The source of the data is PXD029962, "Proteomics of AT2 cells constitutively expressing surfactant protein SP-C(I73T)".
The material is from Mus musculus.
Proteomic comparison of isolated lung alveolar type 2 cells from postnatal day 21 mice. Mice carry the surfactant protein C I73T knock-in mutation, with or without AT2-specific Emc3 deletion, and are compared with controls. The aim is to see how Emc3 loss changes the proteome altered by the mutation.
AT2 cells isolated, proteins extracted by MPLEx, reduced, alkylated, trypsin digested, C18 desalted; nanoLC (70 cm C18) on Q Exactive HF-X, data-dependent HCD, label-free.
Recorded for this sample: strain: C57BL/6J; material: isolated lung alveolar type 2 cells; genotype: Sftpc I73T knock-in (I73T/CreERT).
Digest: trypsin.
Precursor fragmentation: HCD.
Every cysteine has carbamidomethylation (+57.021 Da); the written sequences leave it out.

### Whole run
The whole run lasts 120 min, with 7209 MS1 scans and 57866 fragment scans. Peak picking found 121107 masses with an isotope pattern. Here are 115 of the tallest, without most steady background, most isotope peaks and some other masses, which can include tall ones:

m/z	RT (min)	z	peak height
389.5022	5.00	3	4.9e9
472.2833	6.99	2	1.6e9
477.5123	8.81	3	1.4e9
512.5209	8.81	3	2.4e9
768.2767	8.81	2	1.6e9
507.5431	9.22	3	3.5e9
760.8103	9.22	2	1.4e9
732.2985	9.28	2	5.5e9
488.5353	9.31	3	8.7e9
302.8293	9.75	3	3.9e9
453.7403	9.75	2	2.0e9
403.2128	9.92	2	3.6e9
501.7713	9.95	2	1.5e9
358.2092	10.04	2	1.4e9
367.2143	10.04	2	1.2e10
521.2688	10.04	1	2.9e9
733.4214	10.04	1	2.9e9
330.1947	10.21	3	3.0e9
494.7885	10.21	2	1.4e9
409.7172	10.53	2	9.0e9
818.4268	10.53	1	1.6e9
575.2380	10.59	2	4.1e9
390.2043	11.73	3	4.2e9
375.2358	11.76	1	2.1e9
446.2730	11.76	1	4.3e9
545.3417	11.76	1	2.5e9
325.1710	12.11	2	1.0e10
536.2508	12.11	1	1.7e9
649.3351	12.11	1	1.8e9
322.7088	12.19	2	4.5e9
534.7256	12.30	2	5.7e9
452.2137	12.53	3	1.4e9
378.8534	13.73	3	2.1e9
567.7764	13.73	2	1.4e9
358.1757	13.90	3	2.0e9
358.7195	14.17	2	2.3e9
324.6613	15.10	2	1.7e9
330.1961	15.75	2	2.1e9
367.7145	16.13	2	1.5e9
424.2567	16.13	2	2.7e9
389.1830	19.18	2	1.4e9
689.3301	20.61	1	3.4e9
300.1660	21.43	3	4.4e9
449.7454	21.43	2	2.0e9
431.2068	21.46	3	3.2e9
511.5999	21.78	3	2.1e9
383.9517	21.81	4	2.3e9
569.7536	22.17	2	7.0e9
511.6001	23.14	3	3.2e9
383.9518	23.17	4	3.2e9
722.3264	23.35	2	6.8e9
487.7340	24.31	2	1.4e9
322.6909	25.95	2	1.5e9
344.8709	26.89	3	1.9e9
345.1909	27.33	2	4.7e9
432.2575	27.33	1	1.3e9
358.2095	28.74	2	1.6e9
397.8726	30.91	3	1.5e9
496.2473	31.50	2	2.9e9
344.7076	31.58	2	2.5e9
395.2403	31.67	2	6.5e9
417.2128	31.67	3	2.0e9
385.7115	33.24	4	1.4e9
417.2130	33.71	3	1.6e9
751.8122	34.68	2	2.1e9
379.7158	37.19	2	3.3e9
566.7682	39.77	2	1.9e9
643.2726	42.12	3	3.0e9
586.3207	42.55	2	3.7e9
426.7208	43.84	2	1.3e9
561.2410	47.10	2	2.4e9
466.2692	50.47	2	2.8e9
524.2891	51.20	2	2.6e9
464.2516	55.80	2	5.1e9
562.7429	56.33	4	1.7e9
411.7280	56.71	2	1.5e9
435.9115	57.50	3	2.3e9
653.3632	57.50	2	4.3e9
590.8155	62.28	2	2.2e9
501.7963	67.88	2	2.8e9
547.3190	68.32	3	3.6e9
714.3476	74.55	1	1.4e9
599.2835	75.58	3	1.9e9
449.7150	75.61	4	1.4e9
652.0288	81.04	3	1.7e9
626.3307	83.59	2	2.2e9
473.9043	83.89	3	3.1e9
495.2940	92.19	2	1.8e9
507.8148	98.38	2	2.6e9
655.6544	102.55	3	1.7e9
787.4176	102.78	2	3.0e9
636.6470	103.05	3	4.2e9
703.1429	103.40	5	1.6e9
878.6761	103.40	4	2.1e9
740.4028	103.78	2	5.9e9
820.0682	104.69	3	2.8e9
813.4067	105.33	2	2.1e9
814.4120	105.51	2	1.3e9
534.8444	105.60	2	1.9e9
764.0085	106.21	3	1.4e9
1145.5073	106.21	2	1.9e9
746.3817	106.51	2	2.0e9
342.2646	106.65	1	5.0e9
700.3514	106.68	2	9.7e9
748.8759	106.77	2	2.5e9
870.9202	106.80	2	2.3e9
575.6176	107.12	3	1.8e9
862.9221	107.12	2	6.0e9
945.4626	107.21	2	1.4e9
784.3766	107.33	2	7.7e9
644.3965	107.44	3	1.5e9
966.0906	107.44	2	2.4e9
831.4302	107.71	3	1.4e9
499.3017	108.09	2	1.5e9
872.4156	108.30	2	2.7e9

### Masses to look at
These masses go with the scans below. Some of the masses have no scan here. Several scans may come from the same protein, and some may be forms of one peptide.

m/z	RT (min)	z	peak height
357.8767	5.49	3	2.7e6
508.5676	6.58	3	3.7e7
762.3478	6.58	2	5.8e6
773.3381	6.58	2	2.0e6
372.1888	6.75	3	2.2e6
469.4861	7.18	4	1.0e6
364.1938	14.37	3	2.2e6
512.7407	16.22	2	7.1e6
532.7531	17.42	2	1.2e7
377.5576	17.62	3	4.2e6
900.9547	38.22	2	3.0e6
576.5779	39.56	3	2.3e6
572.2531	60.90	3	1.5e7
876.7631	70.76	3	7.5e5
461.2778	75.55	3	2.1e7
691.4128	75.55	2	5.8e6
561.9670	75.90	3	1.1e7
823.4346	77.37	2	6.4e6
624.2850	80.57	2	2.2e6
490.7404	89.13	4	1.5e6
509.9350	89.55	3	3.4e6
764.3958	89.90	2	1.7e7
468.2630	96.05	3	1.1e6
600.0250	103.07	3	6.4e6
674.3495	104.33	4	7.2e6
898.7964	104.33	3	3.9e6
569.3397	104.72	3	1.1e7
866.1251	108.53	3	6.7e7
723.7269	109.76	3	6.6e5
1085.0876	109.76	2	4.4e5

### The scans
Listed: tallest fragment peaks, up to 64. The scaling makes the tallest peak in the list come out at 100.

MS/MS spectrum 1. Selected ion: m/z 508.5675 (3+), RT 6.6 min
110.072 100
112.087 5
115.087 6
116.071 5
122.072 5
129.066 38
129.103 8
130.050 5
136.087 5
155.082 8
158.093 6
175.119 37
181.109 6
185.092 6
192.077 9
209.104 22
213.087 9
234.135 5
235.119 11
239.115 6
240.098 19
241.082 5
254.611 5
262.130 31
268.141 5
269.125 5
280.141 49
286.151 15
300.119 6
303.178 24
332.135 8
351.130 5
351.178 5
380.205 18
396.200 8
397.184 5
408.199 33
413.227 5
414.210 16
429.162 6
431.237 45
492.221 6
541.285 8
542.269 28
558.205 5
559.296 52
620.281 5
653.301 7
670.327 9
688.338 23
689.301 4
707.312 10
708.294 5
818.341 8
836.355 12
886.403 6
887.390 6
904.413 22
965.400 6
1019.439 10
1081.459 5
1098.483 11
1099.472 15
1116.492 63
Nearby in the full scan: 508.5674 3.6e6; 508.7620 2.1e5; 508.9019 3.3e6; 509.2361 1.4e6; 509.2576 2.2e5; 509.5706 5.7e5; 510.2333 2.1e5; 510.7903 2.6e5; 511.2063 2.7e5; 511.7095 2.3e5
Fragment assignments: 175.119 y1+ +R, 303.178 y2+ +Q, 431.237 y3+ +Q, 559.296 y4+ +Q, 688.338 y5+ +E, 904.413 y7+ +SE, 1019.439 y8+ +D, 1116.492 y9+ +P, 129.066 b2+ +GA, 408.199 b5+ +AAH, 620.281 b7+ +PD, 707.312 b8+ +S, 836.355 b9+ +E, 965.400 b10+ +E, 158.093 y1-NH3+, 286.151 y2-NH3+, 413.227 y3-H2O+, 414.210 y3-NH3+, 541.285 y4-H2O+, 542.269 y4-NH3+, 670.327 y5-H2O+, 886.403 y7-H2O+, 887.390 y7-NH3+, 1098.483 y9-H2O+, 1099.472 y9-NH3+, 689.301 b8-H2O+, 818.341 b9-H2O+, 380.205 a5+, 181.109 AH-CO internal, 185.092 PD-CO internal, 209.104 AH internal, 213.087 PD internal, 235.119 HP internal, 280.141 AAH internal, 300.119 PDS internal, 351.178 AAAH internal, 429.162 PDSE internal, 558.205 PDSEE internal, 110.072 imm(H), 112.087 imm(R-NH3)
Sequences that fit:
  GAAAHPDSEEQQQR [99%]
Source protein: Talin-1 (Tln1, P26039)

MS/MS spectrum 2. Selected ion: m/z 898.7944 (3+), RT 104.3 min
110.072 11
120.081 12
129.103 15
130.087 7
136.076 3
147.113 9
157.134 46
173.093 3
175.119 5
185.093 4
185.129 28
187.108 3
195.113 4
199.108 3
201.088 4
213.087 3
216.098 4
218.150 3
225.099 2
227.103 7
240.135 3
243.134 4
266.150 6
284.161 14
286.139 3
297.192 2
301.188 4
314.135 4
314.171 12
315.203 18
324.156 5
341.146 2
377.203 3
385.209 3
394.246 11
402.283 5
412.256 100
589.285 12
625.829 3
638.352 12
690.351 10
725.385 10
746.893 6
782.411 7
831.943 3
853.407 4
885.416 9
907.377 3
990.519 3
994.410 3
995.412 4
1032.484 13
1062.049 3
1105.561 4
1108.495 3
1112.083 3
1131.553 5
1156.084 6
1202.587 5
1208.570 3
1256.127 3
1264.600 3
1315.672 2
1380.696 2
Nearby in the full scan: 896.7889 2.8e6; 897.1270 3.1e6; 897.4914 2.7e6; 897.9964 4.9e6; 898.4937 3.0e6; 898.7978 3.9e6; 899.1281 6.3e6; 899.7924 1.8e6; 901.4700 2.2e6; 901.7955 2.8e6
Fragment assignments: 147.113 y1+ +K, 218.150 y2+ +A, 315.203 y3+ +P, 412.256 y4+ +P, 638.352 y6+ +PE, 725.385 y7+ +S, 885.416 y8+ +C, 1032.484 y9+ +F, 1131.553 y10+ +V, 1202.587 y11+ +A, 1315.672 y12+ +L, 185.129 b2+ +AL, 314.171 b3+ +E, 385.209 b4+ +A, 853.407 b8+, 625.829 b11++ +IRQ, 690.351 b12++ +E, 746.893 b13++ +L, 782.411 b14++ +A, 831.943 b15++ +V, 129.103 y1-H2O+, 130.087 y1-NH3+, 297.192 y3-H2O+, 394.246 y4-H2O+, 1105.561 b10-NH3+, 157.134 a2+, 173.093 AT internal, 185.093 SP internal, 195.113 PP internal, 199.108 PE-CO internal, 201.088 EA internal, 227.103 PE internal, 243.134 LE internal, 266.150 PPA internal, 314.135 SPE internal, 324.156 PEP internal, 110.072 imm(H), 120.081 imm(F)
Sequences that fit:
  ALEATTEHIRQELAVFCSPEPPAK [99%]
Source protein: Talin-1 (Tln1, P26039)

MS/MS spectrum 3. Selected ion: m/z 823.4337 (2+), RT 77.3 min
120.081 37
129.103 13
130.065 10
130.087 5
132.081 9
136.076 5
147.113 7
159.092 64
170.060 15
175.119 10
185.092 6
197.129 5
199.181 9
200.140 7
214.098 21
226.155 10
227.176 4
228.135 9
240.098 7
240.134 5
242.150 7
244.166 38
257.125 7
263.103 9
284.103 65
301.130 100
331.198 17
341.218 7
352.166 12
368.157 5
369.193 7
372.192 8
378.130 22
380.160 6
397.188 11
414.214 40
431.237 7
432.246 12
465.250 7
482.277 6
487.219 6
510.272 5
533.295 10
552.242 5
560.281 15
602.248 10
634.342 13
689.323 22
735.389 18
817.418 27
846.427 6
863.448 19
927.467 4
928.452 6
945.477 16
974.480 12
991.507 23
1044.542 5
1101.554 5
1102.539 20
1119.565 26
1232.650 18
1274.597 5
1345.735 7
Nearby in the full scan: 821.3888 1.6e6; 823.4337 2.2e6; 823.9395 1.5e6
Fragment assignments: 147.113 y1+ +K, 244.166 y2+ +P, 331.198 y3+ +S, 432.246 y4+ +T, 533.295 y5+ +T, 634.342 y6+ +T, 735.389 y7+ +T, 863.448 y8+ +Q, 991.507 y9+ +Q, 1119.565 y10+ +Q, 560.281 y10++, 1232.650 y11+ +L, 1345.735 y12+ +L, 301.130 b2+ +WN, 414.214 b3+ +L, 129.103 y1-H2O+, 130.087 y1-NH3+, 226.155 y2-H2O+, 846.427 y8-NH3+, 974.480 y9-NH3+, 1101.554 y10-H2O+, 1102.539 y10-NH3+, 284.103 b2-NH3+, 397.188 b3-NH3+, 510.272 b4-NH3+, 185.092 SP internal, 199.181 LL-CO internal, 200.140 NL-CO internal, 227.176 LL internal, 228.135 NL internal, 242.150 LQ internal, 257.125 QQ internal, 341.218 NLL internal, 159.092 imm(W)
Sequences that fit:
  WNLLQQQTTTTSPK [99%]
Source protein: Keratin, type II cytoskeletal 4 (Krt4, P07744) (or a close relative), a common contaminant

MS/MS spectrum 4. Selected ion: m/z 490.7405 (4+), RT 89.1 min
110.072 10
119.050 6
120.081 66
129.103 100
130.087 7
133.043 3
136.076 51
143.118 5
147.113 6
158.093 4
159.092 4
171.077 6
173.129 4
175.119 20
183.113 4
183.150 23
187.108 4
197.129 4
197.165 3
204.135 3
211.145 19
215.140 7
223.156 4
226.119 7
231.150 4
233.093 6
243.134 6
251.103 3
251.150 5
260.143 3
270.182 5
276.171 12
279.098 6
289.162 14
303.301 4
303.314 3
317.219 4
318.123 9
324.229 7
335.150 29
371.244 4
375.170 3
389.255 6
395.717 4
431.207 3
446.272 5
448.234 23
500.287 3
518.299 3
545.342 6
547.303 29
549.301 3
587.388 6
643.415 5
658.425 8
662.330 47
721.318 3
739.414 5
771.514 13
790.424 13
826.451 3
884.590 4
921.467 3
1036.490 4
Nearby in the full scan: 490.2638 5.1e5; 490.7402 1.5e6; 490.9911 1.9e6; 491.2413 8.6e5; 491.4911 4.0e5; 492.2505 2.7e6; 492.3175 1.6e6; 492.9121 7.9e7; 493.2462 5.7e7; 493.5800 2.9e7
Fragment assignments: 175.119 y1+ +R, 335.150 y2+ +C, 448.234 y3+ +L, 547.303 y4+ +V, 662.330 y5+ +D, 790.424 y6+ +K, 395.717 y6++, 921.467 y7+ +M, 1036.490 y8+ +D, 276.171 b2+ +FK, 389.255 b3+ +L, 518.299 b4+ +E, 158.093 y1-NH3+, 318.123 y2-NH3+, 431.207 y3-NH3+, 371.244 b3-H2O+, 500.287 b4-H2O+, 215.140 LE-CO internal, 243.134 LE internal, 251.103 YD-CO internal, 260.143 MK internal, 279.098 YD internal, 375.170 DMK internal, 120.081 imm(F), 133.043 imm(C(cam)), 136.076 imm(Y)
Sequences that fit:
  FKLEENYDMKDVLCR [99%]
Source protein: NK13 (Serpinb6b, O08804)

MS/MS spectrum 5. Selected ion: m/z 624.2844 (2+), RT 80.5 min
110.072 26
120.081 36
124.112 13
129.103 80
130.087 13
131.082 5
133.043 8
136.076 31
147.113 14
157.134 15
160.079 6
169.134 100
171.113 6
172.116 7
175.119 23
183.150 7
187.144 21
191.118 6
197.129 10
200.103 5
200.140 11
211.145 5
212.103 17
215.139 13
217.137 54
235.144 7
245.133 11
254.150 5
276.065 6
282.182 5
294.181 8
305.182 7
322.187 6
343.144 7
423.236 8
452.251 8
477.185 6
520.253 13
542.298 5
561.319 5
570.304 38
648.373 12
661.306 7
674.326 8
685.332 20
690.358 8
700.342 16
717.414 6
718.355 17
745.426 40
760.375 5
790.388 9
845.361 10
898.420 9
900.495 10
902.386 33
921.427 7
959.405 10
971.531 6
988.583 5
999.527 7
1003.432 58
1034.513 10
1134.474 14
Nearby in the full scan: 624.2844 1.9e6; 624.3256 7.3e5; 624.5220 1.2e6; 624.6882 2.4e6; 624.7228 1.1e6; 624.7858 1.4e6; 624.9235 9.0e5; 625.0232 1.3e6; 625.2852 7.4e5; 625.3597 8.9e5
Fragment assignments: 175.119 y1+ +R, 322.187 y2+ +F, 423.236 y3+ +T, 570.304 y4+ +F, 685.332 y5+ +D, 845.361 y6+ +C, 902.386 y7+ +G, 1003.432 y8+ +T, 1134.474 y9+ +M, 245.133 b2+ +LM, 217.137 a2+, 120.081 imm(F), 133.043 imm(C(cam))
Sequences that fit:
  LMTGCDFTFR [50%]
  IMTGCDFTFR [50%]
Source protein: Sulfotransferase 1A1 (Sult1a1, P52840)

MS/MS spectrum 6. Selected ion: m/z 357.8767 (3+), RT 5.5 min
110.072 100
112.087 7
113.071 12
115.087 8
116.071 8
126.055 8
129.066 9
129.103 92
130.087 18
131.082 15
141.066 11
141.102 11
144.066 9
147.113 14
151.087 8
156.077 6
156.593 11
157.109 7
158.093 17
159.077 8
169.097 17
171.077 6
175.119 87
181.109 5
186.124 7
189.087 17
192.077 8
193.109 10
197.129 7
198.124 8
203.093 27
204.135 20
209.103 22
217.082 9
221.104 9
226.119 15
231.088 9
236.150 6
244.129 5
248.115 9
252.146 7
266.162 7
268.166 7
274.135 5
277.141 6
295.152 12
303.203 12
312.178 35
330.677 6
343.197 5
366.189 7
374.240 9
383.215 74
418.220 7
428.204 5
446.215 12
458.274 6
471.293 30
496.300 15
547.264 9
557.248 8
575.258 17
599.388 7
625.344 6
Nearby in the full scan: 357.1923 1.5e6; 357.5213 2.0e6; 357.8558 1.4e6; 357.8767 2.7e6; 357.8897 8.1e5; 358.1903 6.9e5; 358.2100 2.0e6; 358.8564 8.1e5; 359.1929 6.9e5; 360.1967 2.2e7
Fragment assignments: 147.113 y1+ +K, 204.135 y2+ +G, 303.203 y3+ +V, 374.240 y4+ +A, 471.293 y5+ +P, 236.150 y5++, 599.388 y6+ +K, 159.077 b2+ +GT, 129.103 y1-H2O+, 130.087 y1-NH3+, 186.124 y2-H2O+, 141.066 b2-H2O+, 131.082 a2+
Sequences that fit:
  GTADKKPAVGK [99%]
Source protein: Large ribosomal subunit protein uL4 (Rpl4, Q9D8E6)

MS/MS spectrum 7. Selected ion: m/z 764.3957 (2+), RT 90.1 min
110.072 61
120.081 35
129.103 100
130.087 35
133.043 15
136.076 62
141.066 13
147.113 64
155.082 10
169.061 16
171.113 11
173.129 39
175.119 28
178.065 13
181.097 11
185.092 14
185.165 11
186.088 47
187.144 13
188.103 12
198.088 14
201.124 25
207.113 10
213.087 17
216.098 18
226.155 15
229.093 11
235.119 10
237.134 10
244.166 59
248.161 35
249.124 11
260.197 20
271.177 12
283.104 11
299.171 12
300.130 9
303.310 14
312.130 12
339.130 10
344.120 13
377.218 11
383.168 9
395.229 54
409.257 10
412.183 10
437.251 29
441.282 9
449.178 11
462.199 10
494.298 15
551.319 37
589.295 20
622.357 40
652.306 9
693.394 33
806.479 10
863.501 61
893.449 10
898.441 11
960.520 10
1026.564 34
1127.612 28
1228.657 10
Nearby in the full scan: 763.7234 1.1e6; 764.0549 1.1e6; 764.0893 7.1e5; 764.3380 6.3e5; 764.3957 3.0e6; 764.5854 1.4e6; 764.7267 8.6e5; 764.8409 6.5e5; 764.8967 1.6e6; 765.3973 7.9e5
Fragment assignments: 147.113 y1+ +K, 248.161 y2+ +T, 395.229 y3+ +F, 494.298 y4+ +V, 551.319 y5+ +G, 622.357 y6+ +A, 693.394 y7+ +A, 806.479 y8+ +L, 863.501 y9+ +G, 1026.564 y10+ +Y, 1127.612 y11+ +T, 1228.657 y12+ +T, 186.088 b2+ +AN, 300.130 b3+ +N, 129.103 y1-H2O+, 130.087 y1-NH3+, 377.218 y3-H2O+, 169.061 b2-NH3+, 283.104 b3-NH3+, 383.168 b4-H2O+, 171.113 GL internal, 188.103 NT-CO internal, 198.088 NT-H2O internal, 216.098 NT internal, 229.093 NN internal, 249.124 FT internal, 299.171 AAGV internal, 120.081 imm(F), 136.076 imm(Y)
Sequences that fit:
  ANNTTYGLAAGVFTK [99%]
Source protein: Aldehyde dehydrogenase, cytosolic 1 (Aldh1a7, O35945)

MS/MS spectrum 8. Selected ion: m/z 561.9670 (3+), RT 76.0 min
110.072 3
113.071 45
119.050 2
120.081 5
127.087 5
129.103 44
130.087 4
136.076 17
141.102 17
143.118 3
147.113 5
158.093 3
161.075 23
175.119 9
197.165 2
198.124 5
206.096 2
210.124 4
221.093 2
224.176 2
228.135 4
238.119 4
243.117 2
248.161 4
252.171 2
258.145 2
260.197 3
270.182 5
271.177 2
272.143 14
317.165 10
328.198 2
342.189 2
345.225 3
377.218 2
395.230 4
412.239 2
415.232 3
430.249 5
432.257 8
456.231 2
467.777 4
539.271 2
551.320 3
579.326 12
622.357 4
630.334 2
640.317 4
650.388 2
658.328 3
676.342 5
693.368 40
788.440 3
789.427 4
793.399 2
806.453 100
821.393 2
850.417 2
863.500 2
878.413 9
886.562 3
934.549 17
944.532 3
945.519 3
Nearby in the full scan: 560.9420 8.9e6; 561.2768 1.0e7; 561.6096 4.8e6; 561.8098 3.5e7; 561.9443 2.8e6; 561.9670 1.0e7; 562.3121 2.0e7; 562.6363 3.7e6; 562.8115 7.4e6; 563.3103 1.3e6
Compared with scan 7, the neutral mass is about 156.10 Da heavier. The peaks in common include that scan's y1+, y2+, y3+, y5+, y6+ and y9+. Shifted by that mass: scan 7's b2+ to 342.189 (b3+ here), b3+ to 456.231 (b4+ here).
Fragment assignments: 147.113 y1+ +K, 248.161 y2+ +T, 395.230 y3+ +F, 551.320 y5+ +GV, 622.357 y6+ +A, 863.500 y9+ +GLA, 432.257 y9++, 342.189 b3+ +RAN, 456.231 b4+ +N, 658.328 b6+ +TT, 821.393 b7+ +Y, 878.413 b8+ +G, 129.103 y1-H2O+, 130.087 y1-NH3+, 377.218 y3-H2O+, 539.271 b5-H2O+, 640.317 b6-H2O+, 630.334 a6+, 793.399 a7+, 850.417 a8+, 120.081 imm(F), 136.076 imm(Y)
Sequences that fit:
  RANNTTYGLAAGVFTK [99%]
Source protein: Aldehyde dehydrogenase, cytosolic 1 (Aldh1a7, O35945)

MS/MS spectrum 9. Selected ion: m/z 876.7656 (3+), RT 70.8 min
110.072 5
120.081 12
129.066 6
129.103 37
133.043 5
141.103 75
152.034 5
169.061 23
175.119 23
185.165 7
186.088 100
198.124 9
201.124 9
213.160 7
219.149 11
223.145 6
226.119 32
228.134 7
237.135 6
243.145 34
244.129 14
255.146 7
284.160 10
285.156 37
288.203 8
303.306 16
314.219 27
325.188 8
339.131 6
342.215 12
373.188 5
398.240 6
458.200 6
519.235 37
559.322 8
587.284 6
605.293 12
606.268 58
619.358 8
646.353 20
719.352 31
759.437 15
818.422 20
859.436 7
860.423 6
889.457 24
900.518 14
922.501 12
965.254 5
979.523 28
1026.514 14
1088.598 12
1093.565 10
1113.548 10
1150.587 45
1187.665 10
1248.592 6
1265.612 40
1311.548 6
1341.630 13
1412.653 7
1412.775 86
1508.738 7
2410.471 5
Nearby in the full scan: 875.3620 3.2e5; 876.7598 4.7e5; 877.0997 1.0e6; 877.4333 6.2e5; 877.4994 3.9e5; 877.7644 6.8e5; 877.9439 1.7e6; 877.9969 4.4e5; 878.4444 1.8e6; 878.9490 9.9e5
Fragment assignments: 175.119 y1+ +R, 519.235 y4+ +PCS, 606.268 y5+ +S, 719.352 y6+ +I, 818.422 y7+ +V, 889.457 y8+ +A, 1026.514 y9+ +H, 1113.548 y10+ +S, 1341.630 y12+ +NN, 186.088 b2+ +GQ, 285.156 b3+ +V, 398.240 b4+ +L, 605.293 y11-H2O++, 169.061 b2-NH3+, 458.200 NTNQ internal, 110.072 imm(H), 133.043 imm(C(cam))
Sequences that fit:
  GQVLSTINTNQMNNSHAVISPCSR [99%]
Source protein: Transducin beta-like protein 2 (Tbl2, Q9R099)

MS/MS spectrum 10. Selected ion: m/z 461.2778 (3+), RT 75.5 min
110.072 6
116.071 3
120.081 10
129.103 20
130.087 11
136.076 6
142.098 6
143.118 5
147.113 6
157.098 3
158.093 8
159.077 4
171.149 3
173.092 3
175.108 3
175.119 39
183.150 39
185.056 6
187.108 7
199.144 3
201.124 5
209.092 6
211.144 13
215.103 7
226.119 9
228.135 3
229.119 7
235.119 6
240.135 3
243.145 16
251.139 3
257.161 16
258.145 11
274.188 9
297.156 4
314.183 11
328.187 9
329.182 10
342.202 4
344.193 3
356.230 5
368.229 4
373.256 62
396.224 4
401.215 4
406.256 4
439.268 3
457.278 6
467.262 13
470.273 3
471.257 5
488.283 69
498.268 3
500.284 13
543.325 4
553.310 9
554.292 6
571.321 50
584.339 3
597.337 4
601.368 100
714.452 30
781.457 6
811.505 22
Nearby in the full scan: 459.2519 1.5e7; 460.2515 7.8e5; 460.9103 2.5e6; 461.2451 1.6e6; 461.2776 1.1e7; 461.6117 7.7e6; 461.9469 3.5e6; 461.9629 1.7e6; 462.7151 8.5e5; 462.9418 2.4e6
Fragment assignments: 175.119 y1+ +R, 274.188 y2+ +V, 373.256 y3+ +V, 488.283 y4+ +D, 601.368 y5+ +I, 714.452 y6+ +I, 811.505 y7+ +P, 406.256 y7++, 243.145 b2+ +NK, 344.193 b3+ +T, 401.215 b4+ +G, 500.284 b5+ +V, 571.321 b6+ +A, 781.457 b8+ +PI, 158.093 y1-NH3+, 257.161 y2-NH3+, 356.230 y3-NH3+, 470.273 y4-H2O+, 471.257 y4-NH3+, 584.339 y5-NH3+, 226.119 b2-NH3+, 553.310 b6-H2O+, 554.292 b6-NH3+, 543.325 a6+, 129.103 GV-CO internal, 157.098 GV internal, 159.077 TG internal, 171.149 VV-CO internal, 183.150 PI-CO internal, 187.108 DV-CO internal, 199.144 VV internal, 201.124 ID-CO internal, 211.144 PI internal, 215.103 DV internal, 228.135 GVA internal, 229.119 ID internal, 240.135 TGV-H2O internal, 258.145 TGV internal, 328.187 IDV internal, 329.182 TGVA internal, 342.202 IID internal
Sequences that fit:
  NKTGVAPIIDVVR [98%]
Source protein: Large ribosomal subunit protein uL15 (Rpl27a, P14115)

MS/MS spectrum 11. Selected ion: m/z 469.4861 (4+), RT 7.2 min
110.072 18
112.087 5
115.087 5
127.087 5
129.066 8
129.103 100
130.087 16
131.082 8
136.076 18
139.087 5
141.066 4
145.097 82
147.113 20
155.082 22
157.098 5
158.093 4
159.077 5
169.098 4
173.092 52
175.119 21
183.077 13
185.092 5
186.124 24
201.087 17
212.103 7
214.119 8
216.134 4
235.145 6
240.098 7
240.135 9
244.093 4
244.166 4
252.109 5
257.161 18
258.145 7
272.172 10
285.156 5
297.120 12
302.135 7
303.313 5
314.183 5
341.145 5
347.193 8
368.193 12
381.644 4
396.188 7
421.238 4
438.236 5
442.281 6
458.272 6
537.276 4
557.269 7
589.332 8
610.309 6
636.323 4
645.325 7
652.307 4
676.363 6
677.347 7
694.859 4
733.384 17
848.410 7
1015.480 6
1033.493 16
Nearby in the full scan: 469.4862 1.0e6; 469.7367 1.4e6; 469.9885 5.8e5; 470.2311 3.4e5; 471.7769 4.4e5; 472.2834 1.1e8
Fragment assignments: 147.113 y1+ +K, 347.193 y3+ +AE, 589.332 y6+ +GGK, 676.363 y7+ +S, 733.384 y8+ +G, 848.410 y9+ +D, 1033.493 y11+ +GQ, 645.325 y14++ +AGK, 694.859 y15++ +V, 173.092 b2+ +TA, 302.135 b3+ +E, 129.103 y1-H2O+, 130.087 y1-NH3+, 258.145 y2-H2O+, 1015.480 y11-H2O+, 636.323 y14-H2O++, 155.082 b2-H2O+, 145.097 a2+, 214.119 GGV internal, 257.161 AGK internal, 285.156 AGGV internal, 314.183 KGQ internal
Sequences that fit:
  TAEAGGVAGKGQDGSGGKAEK [99%]
Source protein: Poly [ADP-ribose] polymerase 1 (Parp1, P11103)

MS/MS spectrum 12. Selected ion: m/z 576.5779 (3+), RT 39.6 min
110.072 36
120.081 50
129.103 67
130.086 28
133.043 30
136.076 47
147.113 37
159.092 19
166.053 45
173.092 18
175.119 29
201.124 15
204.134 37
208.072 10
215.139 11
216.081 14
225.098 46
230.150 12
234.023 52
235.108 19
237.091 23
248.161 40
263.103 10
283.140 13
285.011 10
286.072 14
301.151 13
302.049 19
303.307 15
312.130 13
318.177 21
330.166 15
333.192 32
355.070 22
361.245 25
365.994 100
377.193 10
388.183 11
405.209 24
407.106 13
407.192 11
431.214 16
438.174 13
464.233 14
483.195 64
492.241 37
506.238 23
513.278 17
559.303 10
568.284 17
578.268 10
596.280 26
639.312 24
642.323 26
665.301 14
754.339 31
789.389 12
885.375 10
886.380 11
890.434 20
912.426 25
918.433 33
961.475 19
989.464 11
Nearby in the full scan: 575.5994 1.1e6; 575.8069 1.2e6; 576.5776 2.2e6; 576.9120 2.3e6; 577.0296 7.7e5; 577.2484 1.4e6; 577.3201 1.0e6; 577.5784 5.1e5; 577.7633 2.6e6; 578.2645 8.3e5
Fragment assignments: 147.113 y1+ +K, 204.134 y2+ +G, 318.177 y3+ +N, 405.209 y4+ +S, 492.241 y5+ +S, 639.312 y6+ +F, 754.339 y7+ +D, 885.375 y8+ +M, 225.098 b2+ +SH, 312.130 b3+ +S, 483.195 b5+ +GN, 596.280 b6+ +I, 129.103 y1-H2O+, 130.086 y1-NH3+, 301.151 y3-NH3+, 388.183 y4-NH3+, 578.268 b6-H2O+, 665.301 b7-H2O+, 568.284 a6+, 407.106 CMD internal, 110.072 imm(H), 120.081 imm(F), 133.043 imm(C(cam)), 886.380 y8+ isotope
Sequences that fit:
  SHSGNISCMDFSSNGK [99%]
Source protein: Transducin beta-like protein 2 (Tbl2, Q9R099)

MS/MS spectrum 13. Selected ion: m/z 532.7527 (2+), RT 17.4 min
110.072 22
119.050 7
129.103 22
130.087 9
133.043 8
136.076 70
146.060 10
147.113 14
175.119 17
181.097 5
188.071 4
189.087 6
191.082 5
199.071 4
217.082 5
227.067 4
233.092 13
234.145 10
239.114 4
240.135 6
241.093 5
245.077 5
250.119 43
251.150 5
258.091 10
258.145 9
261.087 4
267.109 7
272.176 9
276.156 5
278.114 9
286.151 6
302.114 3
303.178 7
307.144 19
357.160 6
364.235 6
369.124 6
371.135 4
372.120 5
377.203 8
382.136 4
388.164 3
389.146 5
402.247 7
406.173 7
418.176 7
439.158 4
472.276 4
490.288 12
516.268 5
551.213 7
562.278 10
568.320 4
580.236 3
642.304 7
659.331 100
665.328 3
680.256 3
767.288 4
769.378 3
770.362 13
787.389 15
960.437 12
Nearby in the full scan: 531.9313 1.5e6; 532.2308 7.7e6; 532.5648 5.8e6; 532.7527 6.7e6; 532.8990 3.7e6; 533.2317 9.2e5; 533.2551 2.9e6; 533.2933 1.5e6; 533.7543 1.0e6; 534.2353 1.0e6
Fragment assignments: 175.119 y1+ +R, 303.178 y2+ +Q, 402.247 y3+ +V, 562.278 y4+ +C, 659.331 y5+ +P, 787.389 y6+ +Q, 278.114 b2+ +NY, 406.173 b3+ +Q, 286.151 y2-NH3+, 642.304 y5-NH3+, 770.362 y6-NH3+, 261.087 b2-NH3+, 388.164 b3-H2O+, 389.146 b3-NH3+, 250.119 a2+, 258.091 PC internal, 357.160 PCV internal, 133.043 imm(C(cam)), 136.076 imm(Y)
Sequences that fit:
  NYQPCVQR [99%]
Source protein: Endoplasmic reticulum aminopeptidase 1 (Erap1, Q9EQH2)

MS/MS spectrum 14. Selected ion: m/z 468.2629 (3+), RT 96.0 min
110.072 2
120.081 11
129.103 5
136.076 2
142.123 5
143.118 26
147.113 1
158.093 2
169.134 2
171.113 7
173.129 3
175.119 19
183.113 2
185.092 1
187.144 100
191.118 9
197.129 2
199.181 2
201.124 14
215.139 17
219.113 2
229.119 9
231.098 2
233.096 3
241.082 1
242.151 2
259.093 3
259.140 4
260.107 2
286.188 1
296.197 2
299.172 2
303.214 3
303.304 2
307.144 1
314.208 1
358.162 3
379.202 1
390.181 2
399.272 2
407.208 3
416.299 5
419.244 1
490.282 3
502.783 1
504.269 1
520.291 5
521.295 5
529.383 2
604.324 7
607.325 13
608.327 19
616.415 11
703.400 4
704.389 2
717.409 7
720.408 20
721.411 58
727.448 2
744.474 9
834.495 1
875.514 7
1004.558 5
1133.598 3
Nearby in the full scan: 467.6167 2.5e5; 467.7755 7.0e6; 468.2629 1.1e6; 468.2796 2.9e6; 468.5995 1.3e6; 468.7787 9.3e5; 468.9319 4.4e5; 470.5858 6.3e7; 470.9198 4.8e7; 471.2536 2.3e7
Fragment assignments: 175.119 y1+ +R, 303.214 y2+ +K, 416.299 y3+ +L, 529.383 y4+ +L, 616.415 y5+ +S, 744.474 y6+ +Q, 875.514 y7+ +M, 1004.558 y8+ +E, 502.783 y8++, 1133.598 y9+ +E, 171.113 b2+ +AV, 158.093 y1-NH3+, 286.188 y2-NH3+, 399.272 y3-NH3+, 727.448 y6-NH3+, 608.327 y10-NH3++, 143.118 a2+, 296.197 SLL-H2O internal, 314.208 SLL internal, 358.162 VEE internal
Sequences that fit:
  AVVEEMQSLLKR [99%]
Source protein: Transducin beta-like protein 2 (Tbl2, Q9R099)
Likely co-fragmented peptide: TILSLMTR (2+), giving 215.139 b2+, 407.208 y3+, 520.291 y4+, 607.325 y5+, 720.408 y6+

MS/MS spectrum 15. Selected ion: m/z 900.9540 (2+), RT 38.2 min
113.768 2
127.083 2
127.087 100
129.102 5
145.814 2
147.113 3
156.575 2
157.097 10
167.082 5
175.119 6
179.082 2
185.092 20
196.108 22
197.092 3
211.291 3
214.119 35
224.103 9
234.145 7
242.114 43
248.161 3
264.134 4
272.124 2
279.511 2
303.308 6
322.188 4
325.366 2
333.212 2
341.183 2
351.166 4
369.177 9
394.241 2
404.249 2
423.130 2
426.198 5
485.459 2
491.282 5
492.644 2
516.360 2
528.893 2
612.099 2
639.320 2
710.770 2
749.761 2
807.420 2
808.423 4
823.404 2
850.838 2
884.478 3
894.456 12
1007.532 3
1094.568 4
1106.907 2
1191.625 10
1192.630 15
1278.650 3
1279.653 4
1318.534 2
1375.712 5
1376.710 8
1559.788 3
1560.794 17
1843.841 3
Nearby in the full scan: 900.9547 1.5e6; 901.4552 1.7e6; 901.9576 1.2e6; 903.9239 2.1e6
Fragment assignments: 147.113 y1+ +K, 234.145 y2+ +S, 333.212 y3+ +V, 404.249 y4+ +A, 491.282 y5+ +S, 807.420 y8+ +STQ, 894.456 y9+ +S, 1007.532 y10+ +L, 1094.568 y11+ +S, 1191.625 y12+ +P, 1278.650 y13+ +S, 1375.712 y14+ +P, 1559.788 y16+ +PS, 242.114 b3+ +GPS, 426.198 b5+ +PS, 129.102 y1-H2O+, 224.103 b3-H2O+, 127.087 a2+, 214.119 a3+, 157.097 PS-CO internal, 167.082 PS-H2O internal, 185.092 PS internal, 272.124 SPS internal, 369.177 PSPS internal, 1279.653 y13+ isotope, 1376.710 y14+ isotope
Sequences that fit:
  GPSPSPSPSLSSTQSAVSK [99%]
Source protein: NADH dehydrogenase [ubiquinone] iron-sulfur protein 7, mitochondrial (Ndufs7, Q9DC70)

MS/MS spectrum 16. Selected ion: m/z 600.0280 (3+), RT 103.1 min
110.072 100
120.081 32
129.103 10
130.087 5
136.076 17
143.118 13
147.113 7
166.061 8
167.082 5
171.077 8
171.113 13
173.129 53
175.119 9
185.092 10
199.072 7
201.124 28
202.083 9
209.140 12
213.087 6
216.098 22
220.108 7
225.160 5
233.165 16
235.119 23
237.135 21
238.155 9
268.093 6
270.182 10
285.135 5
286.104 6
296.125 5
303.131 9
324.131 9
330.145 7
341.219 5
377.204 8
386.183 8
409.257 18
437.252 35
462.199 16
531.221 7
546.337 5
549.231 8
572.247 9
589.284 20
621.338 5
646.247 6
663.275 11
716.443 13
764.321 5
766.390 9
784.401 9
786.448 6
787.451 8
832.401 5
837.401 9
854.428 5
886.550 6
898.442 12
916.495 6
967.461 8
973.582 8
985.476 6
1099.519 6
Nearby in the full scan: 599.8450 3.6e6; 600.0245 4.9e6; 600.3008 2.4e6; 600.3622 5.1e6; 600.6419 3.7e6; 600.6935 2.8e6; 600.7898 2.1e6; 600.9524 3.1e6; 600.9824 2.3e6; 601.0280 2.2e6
Fragment assignments: 175.119 y1+ +R, 238.155 y4++ +TAK, 546.337 y5+ +A, 716.443 y7+ +GL, 886.550 y9+ +GL, 973.582 y10+ +S, 171.113 b2+ +GL, 270.182 b3+ +V, 341.219 b4+ +A, 143.118 a2+
Sequences that fit:
  GLVAVVTGGASGLGLATAKR [90%]
Source protein: 3-hydroxyacyl-CoA dehydrogenase type-2 (Hsd17b10, A2AFQ2)

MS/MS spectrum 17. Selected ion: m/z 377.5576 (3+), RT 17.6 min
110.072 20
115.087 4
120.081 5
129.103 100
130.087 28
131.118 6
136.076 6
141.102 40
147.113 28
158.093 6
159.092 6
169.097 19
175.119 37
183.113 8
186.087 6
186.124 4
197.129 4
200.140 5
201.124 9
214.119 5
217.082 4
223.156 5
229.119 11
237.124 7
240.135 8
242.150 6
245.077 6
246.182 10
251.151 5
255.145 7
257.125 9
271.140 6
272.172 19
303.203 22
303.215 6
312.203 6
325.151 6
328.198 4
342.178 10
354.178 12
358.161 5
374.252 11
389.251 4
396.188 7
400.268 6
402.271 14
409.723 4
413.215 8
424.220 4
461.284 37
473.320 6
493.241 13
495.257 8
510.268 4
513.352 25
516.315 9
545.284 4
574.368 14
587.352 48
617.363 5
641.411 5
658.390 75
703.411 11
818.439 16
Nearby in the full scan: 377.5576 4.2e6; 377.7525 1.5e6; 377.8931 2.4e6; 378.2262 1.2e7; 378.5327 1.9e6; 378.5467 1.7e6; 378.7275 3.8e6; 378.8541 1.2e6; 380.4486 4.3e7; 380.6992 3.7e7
Fragment assignments: 175.119 y1+ +R, 303.215 y2+ +K, 374.252 y3+ +A, 461.284 y4+ +S, 574.368 y5+ +L, 703.411 y6+ +E, 818.439 y7+ +D, 409.723 y7++, 200.140 b2+ +AK, 158.093 y1-NH3+, 183.113 b2-NH3+
Sequences that fit:
  AKLDELSAKR [98%]
Source protein: Structural maintenance of chromosomes protein 3 (Smc3, Q9CW03)

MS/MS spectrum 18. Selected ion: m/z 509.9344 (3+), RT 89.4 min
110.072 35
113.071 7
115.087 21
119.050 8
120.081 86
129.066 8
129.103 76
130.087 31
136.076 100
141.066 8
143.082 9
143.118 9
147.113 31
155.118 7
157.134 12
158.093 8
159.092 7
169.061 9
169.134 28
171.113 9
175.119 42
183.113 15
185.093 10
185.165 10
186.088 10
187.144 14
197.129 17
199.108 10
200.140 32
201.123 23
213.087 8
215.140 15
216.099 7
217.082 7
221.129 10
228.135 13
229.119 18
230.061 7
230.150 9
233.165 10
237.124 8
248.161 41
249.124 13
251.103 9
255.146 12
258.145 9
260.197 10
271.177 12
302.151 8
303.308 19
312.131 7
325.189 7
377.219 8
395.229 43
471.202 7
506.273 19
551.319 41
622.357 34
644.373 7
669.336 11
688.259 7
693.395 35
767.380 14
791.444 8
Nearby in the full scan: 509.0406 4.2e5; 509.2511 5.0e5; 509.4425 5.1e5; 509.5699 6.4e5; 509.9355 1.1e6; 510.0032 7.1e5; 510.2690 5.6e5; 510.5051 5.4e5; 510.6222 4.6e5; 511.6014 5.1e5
Same neutral mass as scan 7, in a different charge state. Recurring here: that scan's b2+, y1+, y2+, y3+, y5+, y6+ and y7+.
Fragment assignments: 147.113 y1+ +K, 248.161 y2+ +T, 395.229 y3+ +F, 551.319 y5+ +GV, 622.357 y6+ +A, 693.395 y7+ +A, 186.088 b2+ +AN, 129.103 y1-H2O+, 130.087 y1-NH3+, 230.150 y2-H2O+, 377.219 y3-H2O+, 169.061 b2-NH3+, 158.093 a2+, 115.087 AA-CO internal, 129.066 AG internal, 143.082 AA internal, 143.118 GL-CO internal, 171.113 GL internal, 216.099 NT internal, 221.129 FT-CO internal, 228.135 AGV internal, 249.124 FT internal, 120.081 imm(F), 136.076 imm(Y)
Sequences that fit:
  ANNTTYGLAAGVFTK [99%]
Source protein: Aldehyde dehydrogenase, cytosolic 1 (Aldh1a7, O35945)

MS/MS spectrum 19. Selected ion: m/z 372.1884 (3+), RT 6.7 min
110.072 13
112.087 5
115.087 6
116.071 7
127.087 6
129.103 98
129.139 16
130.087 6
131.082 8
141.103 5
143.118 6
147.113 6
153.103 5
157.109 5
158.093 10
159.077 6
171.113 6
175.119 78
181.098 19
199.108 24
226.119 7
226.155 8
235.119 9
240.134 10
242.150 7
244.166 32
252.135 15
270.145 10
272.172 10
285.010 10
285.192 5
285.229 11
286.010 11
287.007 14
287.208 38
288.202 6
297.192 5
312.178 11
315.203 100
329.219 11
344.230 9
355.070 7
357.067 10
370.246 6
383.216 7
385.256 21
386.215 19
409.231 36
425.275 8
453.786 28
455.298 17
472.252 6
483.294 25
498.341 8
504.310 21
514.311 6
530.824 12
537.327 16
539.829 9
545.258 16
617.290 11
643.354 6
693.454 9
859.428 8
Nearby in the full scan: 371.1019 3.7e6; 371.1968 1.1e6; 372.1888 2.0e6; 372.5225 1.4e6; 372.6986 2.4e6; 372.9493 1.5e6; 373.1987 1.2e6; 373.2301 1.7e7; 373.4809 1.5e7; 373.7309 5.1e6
Fragment assignments: 175.119 y1+ +R, 386.215 y3+ +PN, 514.311 y4+ +K, 643.354 y5+ +E, 859.428 y7+ +SE, 159.077 b2+ +TG, 157.109 y1-H2O+, 158.093 y1-NH3+, 131.082 a2+, 112.087 imm(R-NH3)
Sequences that fit:
  TGPSEEKPNR [90%]
Source protein: RNA binding motif protein 6 (Rbm6, S4R1W5)

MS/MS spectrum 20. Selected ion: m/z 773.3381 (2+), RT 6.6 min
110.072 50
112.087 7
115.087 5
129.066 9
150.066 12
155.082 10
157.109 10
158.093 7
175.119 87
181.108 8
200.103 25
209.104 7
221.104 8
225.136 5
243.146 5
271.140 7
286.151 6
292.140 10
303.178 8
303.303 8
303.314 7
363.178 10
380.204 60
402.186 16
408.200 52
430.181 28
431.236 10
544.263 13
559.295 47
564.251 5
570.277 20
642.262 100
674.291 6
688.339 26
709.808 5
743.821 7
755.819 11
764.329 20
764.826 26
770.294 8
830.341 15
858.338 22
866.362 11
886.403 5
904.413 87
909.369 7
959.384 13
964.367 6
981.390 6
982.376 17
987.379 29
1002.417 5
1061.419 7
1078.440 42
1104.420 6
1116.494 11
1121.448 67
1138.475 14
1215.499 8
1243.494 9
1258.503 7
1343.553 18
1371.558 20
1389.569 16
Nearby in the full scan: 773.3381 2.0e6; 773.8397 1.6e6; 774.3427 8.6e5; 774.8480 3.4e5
Compared with scan 1, this peptide measures about 21.98 Da heavier. The peaks in common include that scan's b2+, b5+, y1+, y2+, y3+, y4+, y5+ and y7+. Moved by the same mass: scan 1's b7+ to 642.262, b9+ to 858.338, b10+ to 987.379, y9+ to 1138.475.
Fragment assignments: 175.119 y1+ +R, 303.178 y2+ +Q, 431.236 y3+ +Q, 559.295 y4+ +Q, 688.339 y5+ +E, 904.413 y7+ +SE, 1138.475 y9+ +PD(na), 129.066 b2+ +GA, 200.103 b3+ +A, 271.140 b4+ +A, 408.200 b5+ +H, 642.262 b7+ +PD(na), 858.338 b9+ +SE, 987.379 b10+ +E, 1243.494 b12+ +QQ, 1371.558 b13+ +Q, 157.109 y1-H2O+, 158.093 y1-NH3+, 286.151 y2-NH3+, 886.403 y7-H2O+, 1121.448 y9-NH3+, 1258.503 y10-NH3+, 243.146 a4+, 380.204 a5+, 830.341 a9+, 959.384 a10+, 1215.499 a12+, 1343.553 a13+, 764.329 prec-H2O++, 764.826 prec-NH3++, 181.108 AH-CO internal, 209.104 AH internal, 110.072 imm(H), 112.087 imm(R-NH3)
Sequences that fit:
  GAAAHPDSEEQQQR, carrying a sodium ion in place of a proton (+21.982 Da) at an undetermined site [90%]
Source protein: Talin-1 (Tln1, P26039)

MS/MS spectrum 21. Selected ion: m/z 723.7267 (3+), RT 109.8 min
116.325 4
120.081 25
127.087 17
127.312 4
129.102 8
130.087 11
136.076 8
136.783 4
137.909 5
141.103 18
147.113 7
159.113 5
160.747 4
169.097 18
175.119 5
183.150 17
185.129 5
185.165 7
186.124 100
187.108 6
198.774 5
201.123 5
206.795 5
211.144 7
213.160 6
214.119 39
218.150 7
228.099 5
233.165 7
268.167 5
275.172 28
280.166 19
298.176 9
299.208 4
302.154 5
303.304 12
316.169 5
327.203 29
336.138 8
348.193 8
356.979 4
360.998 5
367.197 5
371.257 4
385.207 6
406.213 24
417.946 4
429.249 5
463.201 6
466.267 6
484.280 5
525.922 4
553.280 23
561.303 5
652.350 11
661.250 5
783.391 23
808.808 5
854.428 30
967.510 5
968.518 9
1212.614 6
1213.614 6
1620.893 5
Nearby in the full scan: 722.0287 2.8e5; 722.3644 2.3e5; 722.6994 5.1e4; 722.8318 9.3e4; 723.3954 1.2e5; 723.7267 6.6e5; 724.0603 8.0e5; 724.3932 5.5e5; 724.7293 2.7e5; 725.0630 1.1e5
Fragment assignments: 147.113 y1+ +K, 218.150 y2+ +A, 275.172 y3+ +G, 406.213 y4+ +M, 553.280 y5+ +F, 652.350 y6+ +V, 783.391 y7+ +M, 854.428 y8+ +A, 967.510 y9+ +L, 1212.614 y12+ +SSA, 214.119 b2+ +NV, 327.203 b3+ +L, 561.303 b5+ +FS, 129.102 y1-H2O+, 130.087 y1-NH3+, 201.123 y2-NH3+, 186.124 a2+, 299.208 a3+, 159.113 SV-CO internal, 169.097 SV-H2O internal, 183.150 PI-CO internal, 185.129 AL internal, 185.165 VL-CO internal, 187.108 SV internal, 211.144 PI internal, 213.160 VL internal, 280.166 SPI-H2O internal, 298.176 SPI internal, 302.154 AMV internal, 316.169 LAM internal, 336.138 FMG internal, 348.193 LFS internal, 385.207 SPIS internal, 484.280 PISVS internal, 120.081 imm(F), 1213.614 y12+ isotope
Sequences that fit:
  NVLFSPISVSSALAMVFMGAK [90%]
Source protein: NK13 (Serpinb6b, O08804)

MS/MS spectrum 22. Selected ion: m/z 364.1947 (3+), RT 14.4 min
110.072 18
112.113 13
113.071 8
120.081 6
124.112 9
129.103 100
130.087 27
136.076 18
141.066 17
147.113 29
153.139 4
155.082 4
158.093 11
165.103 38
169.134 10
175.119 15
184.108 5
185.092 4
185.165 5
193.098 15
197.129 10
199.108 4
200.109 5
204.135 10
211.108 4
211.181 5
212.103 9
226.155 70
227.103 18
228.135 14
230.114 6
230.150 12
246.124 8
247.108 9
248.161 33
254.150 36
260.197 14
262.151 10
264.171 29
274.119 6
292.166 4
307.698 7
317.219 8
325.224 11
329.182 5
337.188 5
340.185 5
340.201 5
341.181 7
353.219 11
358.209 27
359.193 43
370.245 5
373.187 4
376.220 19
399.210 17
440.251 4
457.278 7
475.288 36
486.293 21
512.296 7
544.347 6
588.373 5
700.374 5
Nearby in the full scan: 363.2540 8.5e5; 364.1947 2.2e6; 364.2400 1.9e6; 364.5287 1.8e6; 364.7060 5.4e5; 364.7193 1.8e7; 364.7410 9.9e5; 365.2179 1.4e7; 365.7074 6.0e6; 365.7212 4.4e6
Fragment assignments: 175.119 y1+ +R, 262.151 y2+ +S, 399.210 y3+ +H, 200.109 y3++, 512.296 y4+ +I, 700.374 y6+ +ST, 158.093 y1-NH3+, 274.119 b2-H2O+, 373.187 b3-H2O+, 110.072 imm(H), 136.076 imm(Y)
Sequences that fit:
  QYVSTIHSR [90%]
Source protein: MKIAA0225 protein (Nup205, Q6ZQG1)

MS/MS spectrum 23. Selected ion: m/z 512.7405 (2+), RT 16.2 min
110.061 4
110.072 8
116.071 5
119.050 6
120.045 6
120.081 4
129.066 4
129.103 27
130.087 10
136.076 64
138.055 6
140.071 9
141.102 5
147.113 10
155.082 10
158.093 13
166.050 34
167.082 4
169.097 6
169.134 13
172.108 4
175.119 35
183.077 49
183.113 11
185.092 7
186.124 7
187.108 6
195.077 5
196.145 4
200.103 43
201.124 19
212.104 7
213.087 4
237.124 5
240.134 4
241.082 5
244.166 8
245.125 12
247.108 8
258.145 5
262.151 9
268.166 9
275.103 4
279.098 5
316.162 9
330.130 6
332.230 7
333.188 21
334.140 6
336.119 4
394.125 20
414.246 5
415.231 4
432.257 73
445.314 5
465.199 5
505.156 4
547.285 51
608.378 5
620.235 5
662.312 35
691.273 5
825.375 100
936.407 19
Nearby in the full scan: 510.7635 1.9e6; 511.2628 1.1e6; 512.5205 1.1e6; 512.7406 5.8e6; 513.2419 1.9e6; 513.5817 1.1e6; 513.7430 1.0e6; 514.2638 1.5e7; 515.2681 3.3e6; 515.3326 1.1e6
Fragment assignments: 175.119 y1+ +R, 262.151 y2+ +S, 333.188 y3+ +A, 432.257 y4+ +V, 547.285 y5+ +D, 662.312 y6+ +D, 825.375 y7+ +Y, 200.103 b2+ +AQ, 158.093 y1-NH3+, 245.125 y2-NH3+, 316.162 y3-NH3+, 414.246 y4-H2O+, 415.231 y4-NH3+, 936.407 y8-NH3+, 183.077 b2-NH3+, 172.108 a2+, 240.134 VAS-H2O internal, 258.145 VAS internal, 279.098 YD internal, 330.130 DDV internal, 394.125 YDD internal, 136.076 imm(Y)
Sequences that fit:
  AQYDDVASR [99%]
Source protein: Keratin, type II cuticular Hb5 (Krt85, Q9Z2T6) (or a close relative), a common contaminant

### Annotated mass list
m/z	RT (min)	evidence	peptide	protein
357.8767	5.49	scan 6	GTADKKPAVGK	Rpl4
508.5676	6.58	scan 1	GAAAHPDSEEQQQR	Tln1
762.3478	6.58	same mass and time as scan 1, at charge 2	GAAAHPDSEEQQQR	Tln1
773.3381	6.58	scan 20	GAAAHPDSEEQQQR with a sodium ion in place of a proton (+21.982 Da) (unlocalised)	Tln1
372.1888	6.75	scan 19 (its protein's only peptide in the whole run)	TGPSEEKPNR	Rbm6 (rests on one peptide)
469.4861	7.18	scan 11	TAEAGGVAGKGQDGSGGKAEK	Parp1
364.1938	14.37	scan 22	QYVSTIHSR	Nup205
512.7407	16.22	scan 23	AQYDDVASR	Krt85 (or a close relative), a contaminant
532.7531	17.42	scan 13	NYQPCVQR	Erap1
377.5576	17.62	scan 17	AKLDELSAKR	Smc3
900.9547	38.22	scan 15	GPSPSPSPSLSSTQSAVSK	Ndufs7
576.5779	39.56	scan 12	SHSGNISCMDFSSNGK	Tbl2
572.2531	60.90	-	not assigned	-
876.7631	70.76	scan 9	GQVLSTINTNQMNNSHAVISPCSR	Tbl2
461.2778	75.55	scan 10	NKTGVAPIIDVVR	Rpl27a
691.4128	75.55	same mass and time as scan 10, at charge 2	NKTGVAPIIDVVR	Rpl27a
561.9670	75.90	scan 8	RANNTTYGLAAGVFTK	Aldh1a7
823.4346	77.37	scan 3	WNLLQQQTTTTSPK	Krt4 (or a close relative), a contaminant
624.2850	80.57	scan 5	LMTGCDFTFR (I or L uncertain)	Sult1a1
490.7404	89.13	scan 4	FKLEENYDMKDVLCR	Serpinb6b
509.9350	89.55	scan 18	ANNTTYGLAAGVFTK	Aldh1a7
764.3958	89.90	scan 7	ANNTTYGLAAGVFTK	Aldh1a7
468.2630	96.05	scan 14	AVVEEMQSLLKR	Tbl2
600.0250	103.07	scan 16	GLVAVVTGGASGLGLATAKR	Hsd17b10
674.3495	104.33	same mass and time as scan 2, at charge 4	ALEATTEHIRQELAVFCSPEPPAK	Tln1
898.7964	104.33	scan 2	ALEATTEHIRQELAVFCSPEPPAK	Tln1
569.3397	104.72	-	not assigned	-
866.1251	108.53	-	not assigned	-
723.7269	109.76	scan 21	NVLFSPISVSSALAMVFMGAK	Serpinb6b
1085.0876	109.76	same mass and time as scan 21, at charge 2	NVLFSPISVSSALAMVFMGAK	Serpinb6b

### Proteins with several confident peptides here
- Scans 1, 2 and 20: 2 peptides of Talin-1 (Tln1, P26039). These scans cover residues 876-889 and 2145-2168 of its 2541 residues.
- Scans 4 and 21: 2 peptides of NK13 (Serpinb6b, O08804). These scans cover residues 26-46 and 276-290 of its 377 residues.
- Scans 7, 8 and 18: 2 peptides of Aldehyde dehydrogenase, cytosolic 1 (Aldh1a7, O35945). These scans cover residues 420-435 of its 501 residues.
- Scans 9, 12 and 14: 3 peptides of Transducin beta-like protein 2 (Tbl2, Q9R099). These scans cover residues 84-99, 215-238 and 402-413 of its 442 residues.